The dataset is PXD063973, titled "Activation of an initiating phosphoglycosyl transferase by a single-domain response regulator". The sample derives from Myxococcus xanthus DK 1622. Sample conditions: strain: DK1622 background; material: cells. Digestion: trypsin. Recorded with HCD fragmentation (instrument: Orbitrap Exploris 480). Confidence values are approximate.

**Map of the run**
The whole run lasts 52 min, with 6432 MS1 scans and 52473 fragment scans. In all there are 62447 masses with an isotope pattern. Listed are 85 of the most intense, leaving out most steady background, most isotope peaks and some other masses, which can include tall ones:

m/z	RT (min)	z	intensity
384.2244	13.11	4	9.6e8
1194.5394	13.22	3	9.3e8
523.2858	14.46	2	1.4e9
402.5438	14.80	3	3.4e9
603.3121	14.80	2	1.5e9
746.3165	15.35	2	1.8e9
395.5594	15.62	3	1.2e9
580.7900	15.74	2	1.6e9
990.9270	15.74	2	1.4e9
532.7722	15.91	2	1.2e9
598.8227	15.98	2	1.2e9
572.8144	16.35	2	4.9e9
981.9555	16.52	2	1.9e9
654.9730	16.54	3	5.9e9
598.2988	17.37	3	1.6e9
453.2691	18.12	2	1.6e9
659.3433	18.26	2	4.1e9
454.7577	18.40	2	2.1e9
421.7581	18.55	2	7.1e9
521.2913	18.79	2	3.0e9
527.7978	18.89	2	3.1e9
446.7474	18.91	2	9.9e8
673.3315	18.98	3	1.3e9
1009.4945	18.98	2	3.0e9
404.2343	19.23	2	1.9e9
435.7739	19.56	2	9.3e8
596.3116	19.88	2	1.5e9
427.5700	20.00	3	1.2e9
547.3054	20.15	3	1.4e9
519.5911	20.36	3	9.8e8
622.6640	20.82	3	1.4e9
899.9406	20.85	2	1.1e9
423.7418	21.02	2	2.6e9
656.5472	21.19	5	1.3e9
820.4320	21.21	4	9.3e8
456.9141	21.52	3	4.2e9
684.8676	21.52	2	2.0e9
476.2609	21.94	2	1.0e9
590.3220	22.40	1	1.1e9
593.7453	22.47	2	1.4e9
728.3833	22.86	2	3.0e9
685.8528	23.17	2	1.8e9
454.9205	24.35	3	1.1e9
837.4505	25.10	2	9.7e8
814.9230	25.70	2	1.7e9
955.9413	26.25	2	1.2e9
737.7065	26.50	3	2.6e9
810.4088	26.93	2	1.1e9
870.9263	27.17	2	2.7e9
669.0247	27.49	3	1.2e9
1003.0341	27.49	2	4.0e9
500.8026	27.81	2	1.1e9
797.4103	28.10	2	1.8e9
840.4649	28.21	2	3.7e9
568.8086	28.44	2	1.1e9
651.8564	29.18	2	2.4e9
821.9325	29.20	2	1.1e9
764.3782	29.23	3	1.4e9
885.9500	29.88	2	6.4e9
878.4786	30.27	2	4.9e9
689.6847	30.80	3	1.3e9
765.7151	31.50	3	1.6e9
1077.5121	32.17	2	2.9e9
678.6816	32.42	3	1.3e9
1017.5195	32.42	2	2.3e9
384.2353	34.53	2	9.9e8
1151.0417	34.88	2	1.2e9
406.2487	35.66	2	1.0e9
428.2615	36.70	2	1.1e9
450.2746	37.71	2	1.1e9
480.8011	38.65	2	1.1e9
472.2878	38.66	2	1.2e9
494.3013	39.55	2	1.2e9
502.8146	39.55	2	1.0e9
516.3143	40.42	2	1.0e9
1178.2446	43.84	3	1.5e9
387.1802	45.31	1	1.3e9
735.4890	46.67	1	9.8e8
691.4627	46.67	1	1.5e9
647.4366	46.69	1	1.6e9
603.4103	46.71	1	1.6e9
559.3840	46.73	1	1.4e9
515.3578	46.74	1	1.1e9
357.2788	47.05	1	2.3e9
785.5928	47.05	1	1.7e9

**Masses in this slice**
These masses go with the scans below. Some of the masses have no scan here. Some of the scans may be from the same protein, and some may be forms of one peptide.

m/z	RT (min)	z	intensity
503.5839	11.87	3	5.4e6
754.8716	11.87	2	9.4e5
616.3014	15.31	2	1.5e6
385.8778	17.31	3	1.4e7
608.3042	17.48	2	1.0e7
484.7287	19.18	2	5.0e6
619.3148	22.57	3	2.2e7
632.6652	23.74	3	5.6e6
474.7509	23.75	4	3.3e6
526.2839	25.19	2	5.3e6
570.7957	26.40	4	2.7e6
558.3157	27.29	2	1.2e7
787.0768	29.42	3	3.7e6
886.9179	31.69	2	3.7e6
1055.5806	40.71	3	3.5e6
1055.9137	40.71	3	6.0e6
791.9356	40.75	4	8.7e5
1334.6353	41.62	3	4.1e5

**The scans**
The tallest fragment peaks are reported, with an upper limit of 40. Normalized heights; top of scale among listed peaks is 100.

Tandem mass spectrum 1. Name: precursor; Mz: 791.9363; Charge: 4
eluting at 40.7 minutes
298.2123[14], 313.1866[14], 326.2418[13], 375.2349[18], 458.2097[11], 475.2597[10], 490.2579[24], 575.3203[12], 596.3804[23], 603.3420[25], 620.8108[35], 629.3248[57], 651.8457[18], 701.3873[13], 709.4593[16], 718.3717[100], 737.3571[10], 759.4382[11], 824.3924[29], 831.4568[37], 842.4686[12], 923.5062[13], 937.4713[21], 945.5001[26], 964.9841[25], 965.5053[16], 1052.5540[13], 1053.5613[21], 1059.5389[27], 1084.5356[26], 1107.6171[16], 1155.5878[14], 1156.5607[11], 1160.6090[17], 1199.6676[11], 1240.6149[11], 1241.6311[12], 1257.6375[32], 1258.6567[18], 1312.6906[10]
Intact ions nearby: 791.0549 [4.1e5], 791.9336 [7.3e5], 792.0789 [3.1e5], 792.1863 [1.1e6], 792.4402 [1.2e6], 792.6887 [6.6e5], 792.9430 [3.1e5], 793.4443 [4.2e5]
Potential peptides: {"VLLAQALFGKPEGLLLDEPTNNLDIDSIR": "90%"}
Protein: Probable ATP-binding protein YbiT (MXAN_4586, Q1D3L9)
Annotated peaks:
ion	m/z
y3	375.23
y4	490.26
y5	603.34
y6	718.37
y7	831.46
y8	945.50
y9	1059.54
y11	1257.64
y11 2+	629.32
b3	326.24
b6	596.38
b7	709.46
y11-NH3	1240.61
y11-NH3 2+	620.81
int. LLA	298.21
int. LAQ	313.19

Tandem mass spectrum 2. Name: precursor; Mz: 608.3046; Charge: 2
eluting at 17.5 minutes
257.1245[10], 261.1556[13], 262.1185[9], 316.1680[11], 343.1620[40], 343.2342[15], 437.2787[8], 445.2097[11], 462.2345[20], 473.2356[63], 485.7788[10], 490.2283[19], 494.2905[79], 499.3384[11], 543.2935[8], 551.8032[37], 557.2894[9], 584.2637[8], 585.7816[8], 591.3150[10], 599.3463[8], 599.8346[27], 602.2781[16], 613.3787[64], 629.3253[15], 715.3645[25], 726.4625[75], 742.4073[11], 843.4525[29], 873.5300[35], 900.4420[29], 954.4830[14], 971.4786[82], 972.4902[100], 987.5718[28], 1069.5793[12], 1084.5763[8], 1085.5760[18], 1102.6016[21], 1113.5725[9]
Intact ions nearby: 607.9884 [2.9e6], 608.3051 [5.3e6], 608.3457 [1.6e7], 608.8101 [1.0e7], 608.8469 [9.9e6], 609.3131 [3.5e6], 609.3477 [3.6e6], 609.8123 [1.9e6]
Potential peptides: {"MIAGQLEPDGGK": "99%"}
Protein: Probable ATP-binding protein YbiT (MXAN_4586, Q1D3L9)
Annotated peaks:
ion	m/z
y3	261.16
y5	473.24
y6	602.28
y7	715.36
y9	900.44
y10	971.48
b3	316.17
y6-H2O	584.26
int. AGQ	257.12
y10 M+1	972.49
Likely also present: LDNFINRPVK (2+), giving b3 343.16, y3 343.23, b4 490.23, y4 499.34, y5 613.38, y6 726.46, y7 873.53, y8 987.57, b9 1069.58, y9 1102.60

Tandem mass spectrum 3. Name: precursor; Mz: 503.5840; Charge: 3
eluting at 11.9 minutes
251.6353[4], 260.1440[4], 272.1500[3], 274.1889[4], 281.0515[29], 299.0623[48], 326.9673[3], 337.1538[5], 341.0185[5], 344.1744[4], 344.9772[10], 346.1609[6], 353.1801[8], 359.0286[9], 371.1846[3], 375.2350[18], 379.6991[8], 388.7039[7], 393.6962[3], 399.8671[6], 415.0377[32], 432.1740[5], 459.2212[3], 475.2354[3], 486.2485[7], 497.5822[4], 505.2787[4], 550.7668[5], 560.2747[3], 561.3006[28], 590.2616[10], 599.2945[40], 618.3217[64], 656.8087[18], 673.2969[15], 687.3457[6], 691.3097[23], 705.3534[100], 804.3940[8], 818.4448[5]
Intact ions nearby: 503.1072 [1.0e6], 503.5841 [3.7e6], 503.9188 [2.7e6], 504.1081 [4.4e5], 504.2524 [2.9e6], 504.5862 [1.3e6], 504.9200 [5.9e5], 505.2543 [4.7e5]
Potential peptides: {"MKNTDTLSGGETVR": "99%"}
Protein: Probable ATP-binding protein YbiT (MXAN_4586, Q1D3L9)
Annotated peaks:
ion	m/z
y2	274.19
y3	375.24
y5	561.30
y6	618.32
y7	705.35
y7 2+	353.18
y8	818.44
b2	260.14
b4	475.24
b5	590.26
b6	691.31
b6 2+	346.16
b7	804.39
y5-H2O 2+	272.15
y7-H2O	687.35
y7-H2O 2+	344.17
b6-H2O	673.30
b6-H2O 2+	337.15
b7-H2O 2+	393.70
p-H2O 3+	497.58
int. NTDT	432.17
int. KNTD	459.22

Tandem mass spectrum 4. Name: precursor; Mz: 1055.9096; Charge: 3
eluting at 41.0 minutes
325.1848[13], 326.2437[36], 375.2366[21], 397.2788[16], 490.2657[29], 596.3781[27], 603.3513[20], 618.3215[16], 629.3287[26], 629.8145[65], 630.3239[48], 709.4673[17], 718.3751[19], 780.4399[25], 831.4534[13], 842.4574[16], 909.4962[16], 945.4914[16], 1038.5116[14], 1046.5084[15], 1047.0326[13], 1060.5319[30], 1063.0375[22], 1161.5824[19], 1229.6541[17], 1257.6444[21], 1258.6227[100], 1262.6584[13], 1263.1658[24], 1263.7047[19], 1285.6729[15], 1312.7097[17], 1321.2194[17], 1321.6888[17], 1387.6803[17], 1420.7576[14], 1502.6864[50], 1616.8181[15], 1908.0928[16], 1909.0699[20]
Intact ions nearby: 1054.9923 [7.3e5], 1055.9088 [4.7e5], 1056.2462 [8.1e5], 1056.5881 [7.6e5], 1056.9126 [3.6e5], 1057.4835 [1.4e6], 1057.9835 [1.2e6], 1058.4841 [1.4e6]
Against scan 1, the neutral mass is about 0.99 Da heavier. The peaks in common include scan 1's b6, b7, y3, y4, y5, y6, y7 and y8. Shifted by that mass, divided by the ion's charge: that scan's y9 to 1060.53, y11 to 1258.62, y11 2+ to 629.81.
Potential peptides: {"VLLAQALFGKPEGLLLDEPTN(deam)NLDIDSIR": "85%", "VLLAQALFGKPEGLLLDEPTNN(deam)LDIDSIR": "15%"}
The peaks do not settle the modification site.
Protein: Probable ATP-binding protein YbiT (MXAN_4586, Q1D3L9)
Annotated peaks, taking the likeliest candidate:
ion	m/z
y3	375.24
y4	490.27
y5	603.35
y6	718.38
y7	831.45
y8	945.49
y9	1060.53
y10	1161.58
y11	1258.62
y11 2+	629.81
y12	1387.68
y13	1502.69
y19 2+	1063.04
y23 2+	1285.67
y26 2+	1420.76
b3	326.24
b4	397.28
b6	596.38
b7	709.47
b18	1908.09

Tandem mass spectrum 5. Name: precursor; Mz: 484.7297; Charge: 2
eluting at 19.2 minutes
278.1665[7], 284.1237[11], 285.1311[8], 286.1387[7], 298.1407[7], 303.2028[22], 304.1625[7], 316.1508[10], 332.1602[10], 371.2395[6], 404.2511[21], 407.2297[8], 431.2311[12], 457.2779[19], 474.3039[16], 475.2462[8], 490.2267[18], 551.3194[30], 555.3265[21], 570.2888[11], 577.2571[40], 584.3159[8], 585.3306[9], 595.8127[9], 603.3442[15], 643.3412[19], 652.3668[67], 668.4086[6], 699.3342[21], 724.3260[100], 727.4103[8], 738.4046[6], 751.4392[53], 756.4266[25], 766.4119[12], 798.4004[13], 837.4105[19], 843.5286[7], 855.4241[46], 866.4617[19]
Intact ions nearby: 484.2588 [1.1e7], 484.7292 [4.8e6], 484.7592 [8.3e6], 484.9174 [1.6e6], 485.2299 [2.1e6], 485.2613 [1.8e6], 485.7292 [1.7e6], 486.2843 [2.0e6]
Potential peptides: {"MLFSGEER": "99%"}
Protein: Probable ATP-binding protein YbiT (MXAN_4586, Q1D3L9)
Annotated peaks:
ion	m/z
y2	304.16
y4	490.23
y5	577.26
y6	724.33
y7	837.41
Likely also present: TDVTFTVGK (2+), giving y3 303.20, b3 316.15, y4 404.25, y5 551.32, y6 652.37, y7 751.44, y8 866.46

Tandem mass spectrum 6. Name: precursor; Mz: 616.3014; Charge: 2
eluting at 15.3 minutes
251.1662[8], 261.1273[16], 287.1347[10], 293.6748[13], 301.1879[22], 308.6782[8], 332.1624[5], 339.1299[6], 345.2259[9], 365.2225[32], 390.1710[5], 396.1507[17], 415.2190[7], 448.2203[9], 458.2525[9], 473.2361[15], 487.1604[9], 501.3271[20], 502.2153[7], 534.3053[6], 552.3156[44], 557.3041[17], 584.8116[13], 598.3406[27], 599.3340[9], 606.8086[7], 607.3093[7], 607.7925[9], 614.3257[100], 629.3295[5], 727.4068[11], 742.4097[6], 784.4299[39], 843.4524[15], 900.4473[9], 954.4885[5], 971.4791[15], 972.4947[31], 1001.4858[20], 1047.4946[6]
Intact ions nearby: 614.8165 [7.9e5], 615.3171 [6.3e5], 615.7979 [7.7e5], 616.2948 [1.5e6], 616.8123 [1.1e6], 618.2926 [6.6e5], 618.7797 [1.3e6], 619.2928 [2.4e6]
Compared with scan 2, this peptide measures about 15.99 Da heavier. The peaks in common include scan 2's y5, y9 and y10. Moved by the same mass: scan 2's b3 to 332.16.
Potential peptides: {"M(ox)IAGQLEPDGGK": "90%"}
Protein: Probable ATP-binding protein YbiT (MXAN_4586, Q1D3L9)
Annotated peaks:
ion	m/z
y5	473.24
y9	900.45
y10	971.48
b2	261.13
b3	332.16
p-NH3 2+	607.79
Likely also present: ETGC(cam)GIGPDVAR (2+), giving y3 345.23, y5 557.30, y6 614.33, y7 727.41, y8 784.43, y10 1001.49

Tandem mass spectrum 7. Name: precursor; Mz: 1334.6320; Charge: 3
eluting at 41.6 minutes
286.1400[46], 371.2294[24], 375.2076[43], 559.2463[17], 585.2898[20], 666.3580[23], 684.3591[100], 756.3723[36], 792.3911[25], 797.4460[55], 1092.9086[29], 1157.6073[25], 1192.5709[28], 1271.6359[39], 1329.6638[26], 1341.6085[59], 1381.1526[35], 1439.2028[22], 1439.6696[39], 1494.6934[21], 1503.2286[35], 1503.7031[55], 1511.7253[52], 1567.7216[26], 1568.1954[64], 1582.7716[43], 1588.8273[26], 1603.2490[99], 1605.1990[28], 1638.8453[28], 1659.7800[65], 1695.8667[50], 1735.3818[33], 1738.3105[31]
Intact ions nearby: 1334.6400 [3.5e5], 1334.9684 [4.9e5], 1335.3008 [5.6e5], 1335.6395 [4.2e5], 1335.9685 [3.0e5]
Potential peptides: {"LGDLEGVIAEEDGYSAESDAATLLAGLGIDQASHEEPMK": "90%"}
Protein: Probable ATP-binding protein YbiT (MXAN_4586, Q1D3L9)
Annotated peaks:
ion	m/z
y3	375.21
y12	1341.61
y14	1511.73
y14 2+	756.37
y15	1582.77
y16	1695.87
y27 2+	1381.15
y30 2+	1567.72
y31 2+	1603.25
y32 2+	1659.78
b3	286.14
b6	585.29
b7	684.36
b8	797.45
y14-NH3	1494.69
b7-H2O	666.36

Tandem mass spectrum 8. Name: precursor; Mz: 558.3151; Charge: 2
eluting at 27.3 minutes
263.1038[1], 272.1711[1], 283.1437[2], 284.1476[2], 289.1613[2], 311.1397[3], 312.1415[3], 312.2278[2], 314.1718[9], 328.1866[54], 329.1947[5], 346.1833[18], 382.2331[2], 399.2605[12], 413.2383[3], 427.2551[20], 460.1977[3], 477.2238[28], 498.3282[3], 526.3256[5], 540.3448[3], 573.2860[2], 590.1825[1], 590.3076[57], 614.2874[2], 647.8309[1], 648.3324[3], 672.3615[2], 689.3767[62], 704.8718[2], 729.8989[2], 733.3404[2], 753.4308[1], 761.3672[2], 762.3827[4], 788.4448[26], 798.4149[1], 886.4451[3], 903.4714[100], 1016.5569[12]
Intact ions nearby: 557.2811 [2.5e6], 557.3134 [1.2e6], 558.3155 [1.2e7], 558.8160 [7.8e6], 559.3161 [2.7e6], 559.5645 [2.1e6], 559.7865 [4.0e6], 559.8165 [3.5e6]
Potential peptides: {"VLDVVLMGNR": "99%"}
Protein: Probable ATP-binding protein YbiT (MXAN_4586, Q1D3L9)
Annotated peaks:
ion	m/z
y2	289.16
y3	346.18
y4	477.22
y5	590.31
y6	689.38
y7	788.44
y8	903.47
y9	1016.56
b3	328.19
b4	427.26
b5	526.33
y4-NH3	460.20
y5-NH3	573.29
y8-NH3	886.45
a4	399.26
a5	498.33
int. VVL	312.23
int. DVV	314.17

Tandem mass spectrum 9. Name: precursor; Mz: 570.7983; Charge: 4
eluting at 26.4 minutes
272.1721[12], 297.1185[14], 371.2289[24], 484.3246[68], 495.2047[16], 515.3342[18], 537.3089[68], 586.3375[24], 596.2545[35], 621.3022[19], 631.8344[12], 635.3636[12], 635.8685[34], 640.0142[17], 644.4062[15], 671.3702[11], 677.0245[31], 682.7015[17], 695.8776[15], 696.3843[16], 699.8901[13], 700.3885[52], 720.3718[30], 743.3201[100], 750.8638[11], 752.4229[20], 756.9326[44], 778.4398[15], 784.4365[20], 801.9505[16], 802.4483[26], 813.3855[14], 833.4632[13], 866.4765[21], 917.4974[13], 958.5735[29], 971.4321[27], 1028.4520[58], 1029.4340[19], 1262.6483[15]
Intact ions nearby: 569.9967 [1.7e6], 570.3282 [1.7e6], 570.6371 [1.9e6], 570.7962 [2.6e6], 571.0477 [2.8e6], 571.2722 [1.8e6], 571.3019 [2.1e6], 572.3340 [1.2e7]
Potential peptides: {"SFEGQEVIKPFNALVC(cam)KGEK": "90%"}
Protein: Probable ATP-binding protein YbiT (MXAN_4586, Q1D3L9)
Annotated peaks:
ion	m/z
y5	621.30
y6	720.37
y7	833.46
y12 2+	695.88
y13 2+	752.42
y14 2+	801.95
y15 2+	866.48
y18 3+	682.70
b11	1262.65
b11 2+	631.83
y12 2+ M+1	696.38
y14 2+ M+1	802.45

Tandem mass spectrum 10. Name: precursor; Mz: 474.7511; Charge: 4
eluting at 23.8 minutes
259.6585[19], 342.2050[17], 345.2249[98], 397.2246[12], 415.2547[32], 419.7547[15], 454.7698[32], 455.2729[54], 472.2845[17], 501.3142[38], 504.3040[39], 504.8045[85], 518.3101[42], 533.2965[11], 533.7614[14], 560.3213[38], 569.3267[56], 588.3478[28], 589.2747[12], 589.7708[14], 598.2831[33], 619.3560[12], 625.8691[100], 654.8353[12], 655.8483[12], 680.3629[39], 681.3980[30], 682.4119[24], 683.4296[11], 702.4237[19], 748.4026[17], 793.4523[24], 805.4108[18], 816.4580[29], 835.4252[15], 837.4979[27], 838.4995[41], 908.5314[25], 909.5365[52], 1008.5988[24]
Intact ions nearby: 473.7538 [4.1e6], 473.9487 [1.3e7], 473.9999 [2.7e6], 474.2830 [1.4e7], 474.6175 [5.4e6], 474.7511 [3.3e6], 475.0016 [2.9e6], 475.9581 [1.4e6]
Potential peptides: {"DLHDKLTNEEISGVLGR": "90%"}
Protein: Probable ATP-binding protein YbiT (MXAN_4586, Q1D3L9)
Annotated peaks:
ion	m/z
y3	345.22
y5	501.31
y6	588.35
b9 2+	533.76
b10 2+	598.28
b10-H2O 2+	589.27
b10-NH3 2+	589.77

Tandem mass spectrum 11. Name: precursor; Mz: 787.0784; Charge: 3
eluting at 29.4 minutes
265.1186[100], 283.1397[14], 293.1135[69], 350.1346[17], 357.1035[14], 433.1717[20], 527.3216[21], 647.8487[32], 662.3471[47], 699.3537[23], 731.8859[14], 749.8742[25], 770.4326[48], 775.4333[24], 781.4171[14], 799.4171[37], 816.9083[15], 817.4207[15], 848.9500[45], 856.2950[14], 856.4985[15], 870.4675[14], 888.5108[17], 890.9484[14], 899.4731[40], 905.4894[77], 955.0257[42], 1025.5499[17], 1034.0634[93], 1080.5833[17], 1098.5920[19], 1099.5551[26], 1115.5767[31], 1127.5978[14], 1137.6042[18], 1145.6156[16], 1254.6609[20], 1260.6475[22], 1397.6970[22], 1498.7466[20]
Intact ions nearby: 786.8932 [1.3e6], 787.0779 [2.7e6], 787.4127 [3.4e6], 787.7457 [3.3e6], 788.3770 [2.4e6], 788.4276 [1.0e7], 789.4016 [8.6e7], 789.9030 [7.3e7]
Potential peptides: {"YEGTVIVVTHDQELISEVATR": "99%"}
Protein: Probable ATP-binding protein YbiT (MXAN_4586, Q1D3L9)
Annotated peaks:
ion	m/z
y6	662.35
y7	775.43
y8	888.51
y10	1145.62
y11	1260.65
y12	1397.70
y12 2+	699.35
y13	1498.75
y13 2+	749.87
y14 2+	799.42
y15 2+	848.95
y16 2+	905.49
y17 2+	955.03
y19 2+	1034.06
y20 2+	1098.59
b2	293.11
b3	350.13
y10-H2O	1127.60
y19-NH3 2+	1025.55
b4-H2O	433.17
a2	265.12

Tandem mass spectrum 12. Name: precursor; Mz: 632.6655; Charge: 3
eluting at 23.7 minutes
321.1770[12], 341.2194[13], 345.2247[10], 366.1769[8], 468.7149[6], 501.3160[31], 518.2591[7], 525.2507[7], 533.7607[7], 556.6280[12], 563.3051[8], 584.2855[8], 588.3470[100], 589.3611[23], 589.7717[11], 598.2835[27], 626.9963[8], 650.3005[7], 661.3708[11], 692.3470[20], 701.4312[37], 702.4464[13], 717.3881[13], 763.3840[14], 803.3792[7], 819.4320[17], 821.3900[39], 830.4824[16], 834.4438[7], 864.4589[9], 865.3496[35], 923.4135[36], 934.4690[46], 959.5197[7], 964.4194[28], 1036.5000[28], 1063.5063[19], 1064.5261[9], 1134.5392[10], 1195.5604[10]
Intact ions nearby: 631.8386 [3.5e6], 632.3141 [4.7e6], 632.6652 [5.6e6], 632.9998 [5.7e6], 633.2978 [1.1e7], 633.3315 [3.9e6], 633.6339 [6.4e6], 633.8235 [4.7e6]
The same neutral mass as scan 10, in a different charge state and at about the same time. Recurring here: that scan's b9 2+, b10 2+, y3, y5 and y6.
Potential peptides: {"DLHDKLTNEEISGVLGR": "99%"}
Protein: Probable ATP-binding protein YbiT (MXAN_4586, Q1D3L9)
Annotated peaks:
ion	m/z
y3	345.22
y5	501.32
y6	588.35
y7	701.43
y8	830.48
y9	959.52
y15 2+	834.44
y15 3+	556.63
b3	366.18
b9 2+	533.76
b10	1195.56
b10 2+	598.28
b9-NH3 2+	525.25
b10-NH3 2+	589.77
p-NH3 3+	627.00
Likely also present: NLLC(cam)LDTEASK (2+), giving b3 341.22, y6 650.30, y7 763.38, y8 923.41, y9 1036.50

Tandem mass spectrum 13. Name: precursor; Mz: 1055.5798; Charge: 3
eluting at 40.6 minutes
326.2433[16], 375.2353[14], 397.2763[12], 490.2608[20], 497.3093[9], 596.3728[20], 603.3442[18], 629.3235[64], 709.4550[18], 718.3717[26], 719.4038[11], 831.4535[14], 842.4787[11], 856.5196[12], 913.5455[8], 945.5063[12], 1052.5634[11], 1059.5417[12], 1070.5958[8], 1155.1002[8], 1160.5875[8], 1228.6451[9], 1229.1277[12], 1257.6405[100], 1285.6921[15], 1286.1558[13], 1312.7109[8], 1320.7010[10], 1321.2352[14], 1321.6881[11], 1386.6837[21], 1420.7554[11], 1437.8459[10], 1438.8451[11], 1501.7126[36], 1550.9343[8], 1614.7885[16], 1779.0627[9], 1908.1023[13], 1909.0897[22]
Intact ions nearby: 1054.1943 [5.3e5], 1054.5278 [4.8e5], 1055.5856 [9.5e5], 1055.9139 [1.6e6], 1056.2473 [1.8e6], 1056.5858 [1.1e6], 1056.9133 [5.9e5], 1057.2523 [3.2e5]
The same neutral mass as scan 1, in a different charge state and at about the same time. The peaks in common include that scan's y4, y5, y6, y7, y8, y9, y11 and y11 2+.
Potential peptides: {"VLLAQALFGKPEGLLLDEPTNNLDIDSIR": "99%"}
Protein: Probable ATP-binding protein YbiT (MXAN_4586, Q1D3L9)
Annotated peaks:
ion	m/z
y3	375.24
y4	490.26
y5	603.34
y6	718.37
y7	831.45
y8	945.51
y9	1059.54
y10	1160.59
y11	1257.64
y11 2+	629.32
y12	1386.68
y13	1501.71
y14	1614.79
y21 2+	1155.10
y22 2+	1228.65
y24 2+	1320.70
b3	326.24
b4	397.28
b6	596.37
b7	709.46
b8	856.52
b9	913.55
b14	1437.85
b15	1550.93
b17	1779.06
b18	1908.10
b14 M+1	1438.85
b18 M+1	1909.09

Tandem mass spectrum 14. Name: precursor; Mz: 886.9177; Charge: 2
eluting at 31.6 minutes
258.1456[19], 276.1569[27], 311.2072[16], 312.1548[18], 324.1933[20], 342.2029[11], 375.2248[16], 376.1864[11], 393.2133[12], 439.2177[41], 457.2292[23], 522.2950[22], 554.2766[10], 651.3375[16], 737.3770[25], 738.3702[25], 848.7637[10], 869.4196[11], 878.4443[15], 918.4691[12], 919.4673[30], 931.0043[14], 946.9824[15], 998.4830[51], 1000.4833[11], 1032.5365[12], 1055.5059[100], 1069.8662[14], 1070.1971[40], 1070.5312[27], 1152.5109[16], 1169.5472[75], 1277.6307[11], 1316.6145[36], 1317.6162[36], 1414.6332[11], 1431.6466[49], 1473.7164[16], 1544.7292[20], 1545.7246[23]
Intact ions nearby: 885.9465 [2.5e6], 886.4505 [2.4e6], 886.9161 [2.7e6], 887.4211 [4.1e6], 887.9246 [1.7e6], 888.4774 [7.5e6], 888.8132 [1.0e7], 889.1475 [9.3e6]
Potential peptides: {"EVLDFNGPYSEFVEK": "90%"}
Protein: Probable ATP-binding protein YbiT (MXAN_4586, Q1D3L9)
Annotated peaks:
ion	m/z
y2	276.16
y3	375.22
y4	522.30
y5	651.34
y6	738.37
y8	998.48
y9	1055.51
y10	1169.55
y11	1316.61
y12	1431.65
y13	1544.73
b3	342.20
b4	457.23
y2-H2O	258.15
y10-NH3	1152.51
y12-NH3	1414.63
b3-H2O	324.19
b4-H2O	439.22
int. LDF	376.19
y11 M+1	1317.62
y13 M+1	1545.72

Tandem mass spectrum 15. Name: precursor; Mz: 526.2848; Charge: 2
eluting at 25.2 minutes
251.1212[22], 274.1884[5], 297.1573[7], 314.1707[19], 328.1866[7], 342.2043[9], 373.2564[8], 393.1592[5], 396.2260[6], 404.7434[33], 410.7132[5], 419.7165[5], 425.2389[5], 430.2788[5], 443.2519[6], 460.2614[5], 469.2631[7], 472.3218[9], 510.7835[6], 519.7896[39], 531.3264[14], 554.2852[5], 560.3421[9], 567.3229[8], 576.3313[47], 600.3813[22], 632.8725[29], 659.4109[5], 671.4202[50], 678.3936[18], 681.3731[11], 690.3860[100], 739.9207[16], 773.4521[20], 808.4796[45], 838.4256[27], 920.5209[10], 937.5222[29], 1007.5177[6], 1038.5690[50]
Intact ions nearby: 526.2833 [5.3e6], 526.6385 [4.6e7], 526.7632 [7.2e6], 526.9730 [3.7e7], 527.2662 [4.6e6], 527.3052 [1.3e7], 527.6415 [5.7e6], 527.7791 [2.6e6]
Potential peptides: {"MFNVINVSK": "90%"}
Protein: Probable ATP-binding protein YbiT (MXAN_4586, Q1D3L9)
Annotated peaks:
ion	m/z
y5	560.34
y6	659.41
y7	773.45
y8	920.52
b3	393.16
a2	251.12
Likely also present: VVDLLTEHAQVVVR (3+), giving y2 274.19, b3 314.17, y3 373.26, y4 472.32, y5 600.38, y6 671.42, y7 808.48, y8 937.52, y9 1038.57

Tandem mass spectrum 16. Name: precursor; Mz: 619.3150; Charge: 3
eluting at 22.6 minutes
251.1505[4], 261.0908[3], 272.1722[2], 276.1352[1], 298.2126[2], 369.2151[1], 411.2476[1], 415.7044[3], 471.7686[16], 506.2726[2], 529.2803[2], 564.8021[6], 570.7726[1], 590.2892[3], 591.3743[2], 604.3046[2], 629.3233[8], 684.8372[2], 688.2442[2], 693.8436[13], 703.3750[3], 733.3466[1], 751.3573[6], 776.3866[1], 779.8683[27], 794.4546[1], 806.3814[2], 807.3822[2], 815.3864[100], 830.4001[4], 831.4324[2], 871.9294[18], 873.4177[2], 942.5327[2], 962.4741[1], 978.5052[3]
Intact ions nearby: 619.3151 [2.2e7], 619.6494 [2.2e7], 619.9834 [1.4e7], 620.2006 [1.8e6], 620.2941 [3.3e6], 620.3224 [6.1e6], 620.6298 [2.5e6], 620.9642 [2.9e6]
Potential peptides: {"ILAGDEEADMGNIVRPR": "99%"}
Protein: Probable ATP-binding protein YbiT (MXAN_4586, Q1D3L9)
Annotated peaks:
ion	m/z
y2	272.17
y8	942.53
y8 2+	471.77
y9 2+	529.28
y10 2+	564.80
y11 2+	629.32
y12 2+	693.84
y13 2+	751.36
y14 2+	779.87
y15 2+	815.39
y16 2+	871.93
b3	298.21
y3-NH3	411.25
y12-H2O 2+	684.84
y15-H2O 2+	806.38
Likely also present: MEFQLTDAQR (2+), giving b2 261.09, y5 590.29, y6 703.38, y7 831.43, y8 978.51

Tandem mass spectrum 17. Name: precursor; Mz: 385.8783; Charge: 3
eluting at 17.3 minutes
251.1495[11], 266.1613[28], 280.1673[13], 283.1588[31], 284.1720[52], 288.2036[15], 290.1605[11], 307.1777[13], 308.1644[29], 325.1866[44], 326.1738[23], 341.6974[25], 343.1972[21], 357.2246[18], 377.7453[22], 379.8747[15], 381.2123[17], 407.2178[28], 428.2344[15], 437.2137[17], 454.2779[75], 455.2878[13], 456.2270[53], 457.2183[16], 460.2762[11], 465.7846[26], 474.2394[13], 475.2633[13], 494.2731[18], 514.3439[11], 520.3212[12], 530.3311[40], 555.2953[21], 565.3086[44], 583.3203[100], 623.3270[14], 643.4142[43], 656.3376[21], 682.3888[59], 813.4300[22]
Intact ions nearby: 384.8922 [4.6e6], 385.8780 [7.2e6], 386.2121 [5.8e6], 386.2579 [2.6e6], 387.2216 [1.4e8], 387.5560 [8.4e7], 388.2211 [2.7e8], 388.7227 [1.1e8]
Potential peptides: {"QTLMVEGIHK": "99%"}
Protein: Probable ATP-binding protein YbiT (MXAN_4586, Q1D3L9)
Annotated peaks:
ion	m/z
y2	284.17
y4	454.28
y5	583.32
y6	682.39
y6 2+	341.70
y7	813.43
y7 2+	407.22
b3	343.20
b4	474.24
y2-H2O	266.16
y5-H2O	565.31
y5-H2O 2+	283.16
b3-H2O	325.19
b3-NH3	326.17
b4-H2O	456.23
b5-H2O	555.30
p-H2O 3+	379.87
int. IH	251.15
int. EGIH	437.21

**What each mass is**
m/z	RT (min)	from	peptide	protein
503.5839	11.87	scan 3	MKNTDTLSGGETVR	Probable ATP-binding protein YbiT (Q1D3L9)
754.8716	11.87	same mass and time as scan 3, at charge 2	MKNTDTLSGGETVR	Probable ATP-binding protein YbiT (Q1D3L9)
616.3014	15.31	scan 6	M(ox)IAGQLEPDGGK	Probable ATP-binding protein YbiT (Q1D3L9)
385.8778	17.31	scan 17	QTLMVEGIHK	Probable ATP-binding protein YbiT (Q1D3L9)
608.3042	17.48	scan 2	MIAGQLEPDGGK	Probable ATP-binding protein YbiT (Q1D3L9)
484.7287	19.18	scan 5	MLFSGEER	Probable ATP-binding protein YbiT (Q1D3L9)
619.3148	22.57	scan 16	ILAGDEEADMGNIVRPR	Probable ATP-binding protein YbiT (Q1D3L9)
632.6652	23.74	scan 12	DLHDKLTNEEISGVLGR	Probable ATP-binding protein YbiT (Q1D3L9)
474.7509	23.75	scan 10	DLHDKLTNEEISGVLGR	Probable ATP-binding protein YbiT (Q1D3L9)
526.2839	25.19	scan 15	MFNVINVSK	Probable ATP-binding protein YbiT (Q1D3L9)
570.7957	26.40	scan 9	SFEGQEVIKPFNALVC(cam)KGEK	Probable ATP-binding protein YbiT (Q1D3L9)
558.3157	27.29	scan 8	VLDVVLMGNR	Probable ATP-binding protein YbiT (Q1D3L9)
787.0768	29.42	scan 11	YEGTVIVVTHDQELISEVATR	Probable ATP-binding protein YbiT (Q1D3L9)
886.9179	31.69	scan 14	EVLDFNGPYSEFVEK	Probable ATP-binding protein YbiT (Q1D3L9)
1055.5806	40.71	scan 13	VLLAQALFGKPEGLLLDEPTNNLDIDSIR	Probable ATP-binding protein YbiT (Q1D3L9)
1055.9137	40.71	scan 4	VLLAQALFGKPEGLLLDEPTN(deam)NLDIDSIR (site uncertain)	Probable ATP-binding protein YbiT (Q1D3L9)
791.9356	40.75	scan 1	VLLAQALFGKPEGLLLDEPTNNLDIDSIR	Probable ATP-binding protein YbiT (Q1D3L9)
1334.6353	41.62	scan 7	LGDLEGVIAEEDGYSAESDAATLLAGLGIDQASHEEPMK	Probable ATP-binding protein YbiT (Q1D3L9)

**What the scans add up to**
- Scans 1, 2, 3, 4, 5, 6, 7, 8, 9, 10, 11, 12, 13, 14, 15, 16 and 17: 13 peptides of Probable ATP-binding protein YbiT (MXAN_4586, Q1D3L9). These scans cover residues 1-9, 46-62, 79-88, 114-152, 162-190, 315-344, 361-372, 404-442, 480-500 and 509-523 of its 532 residues.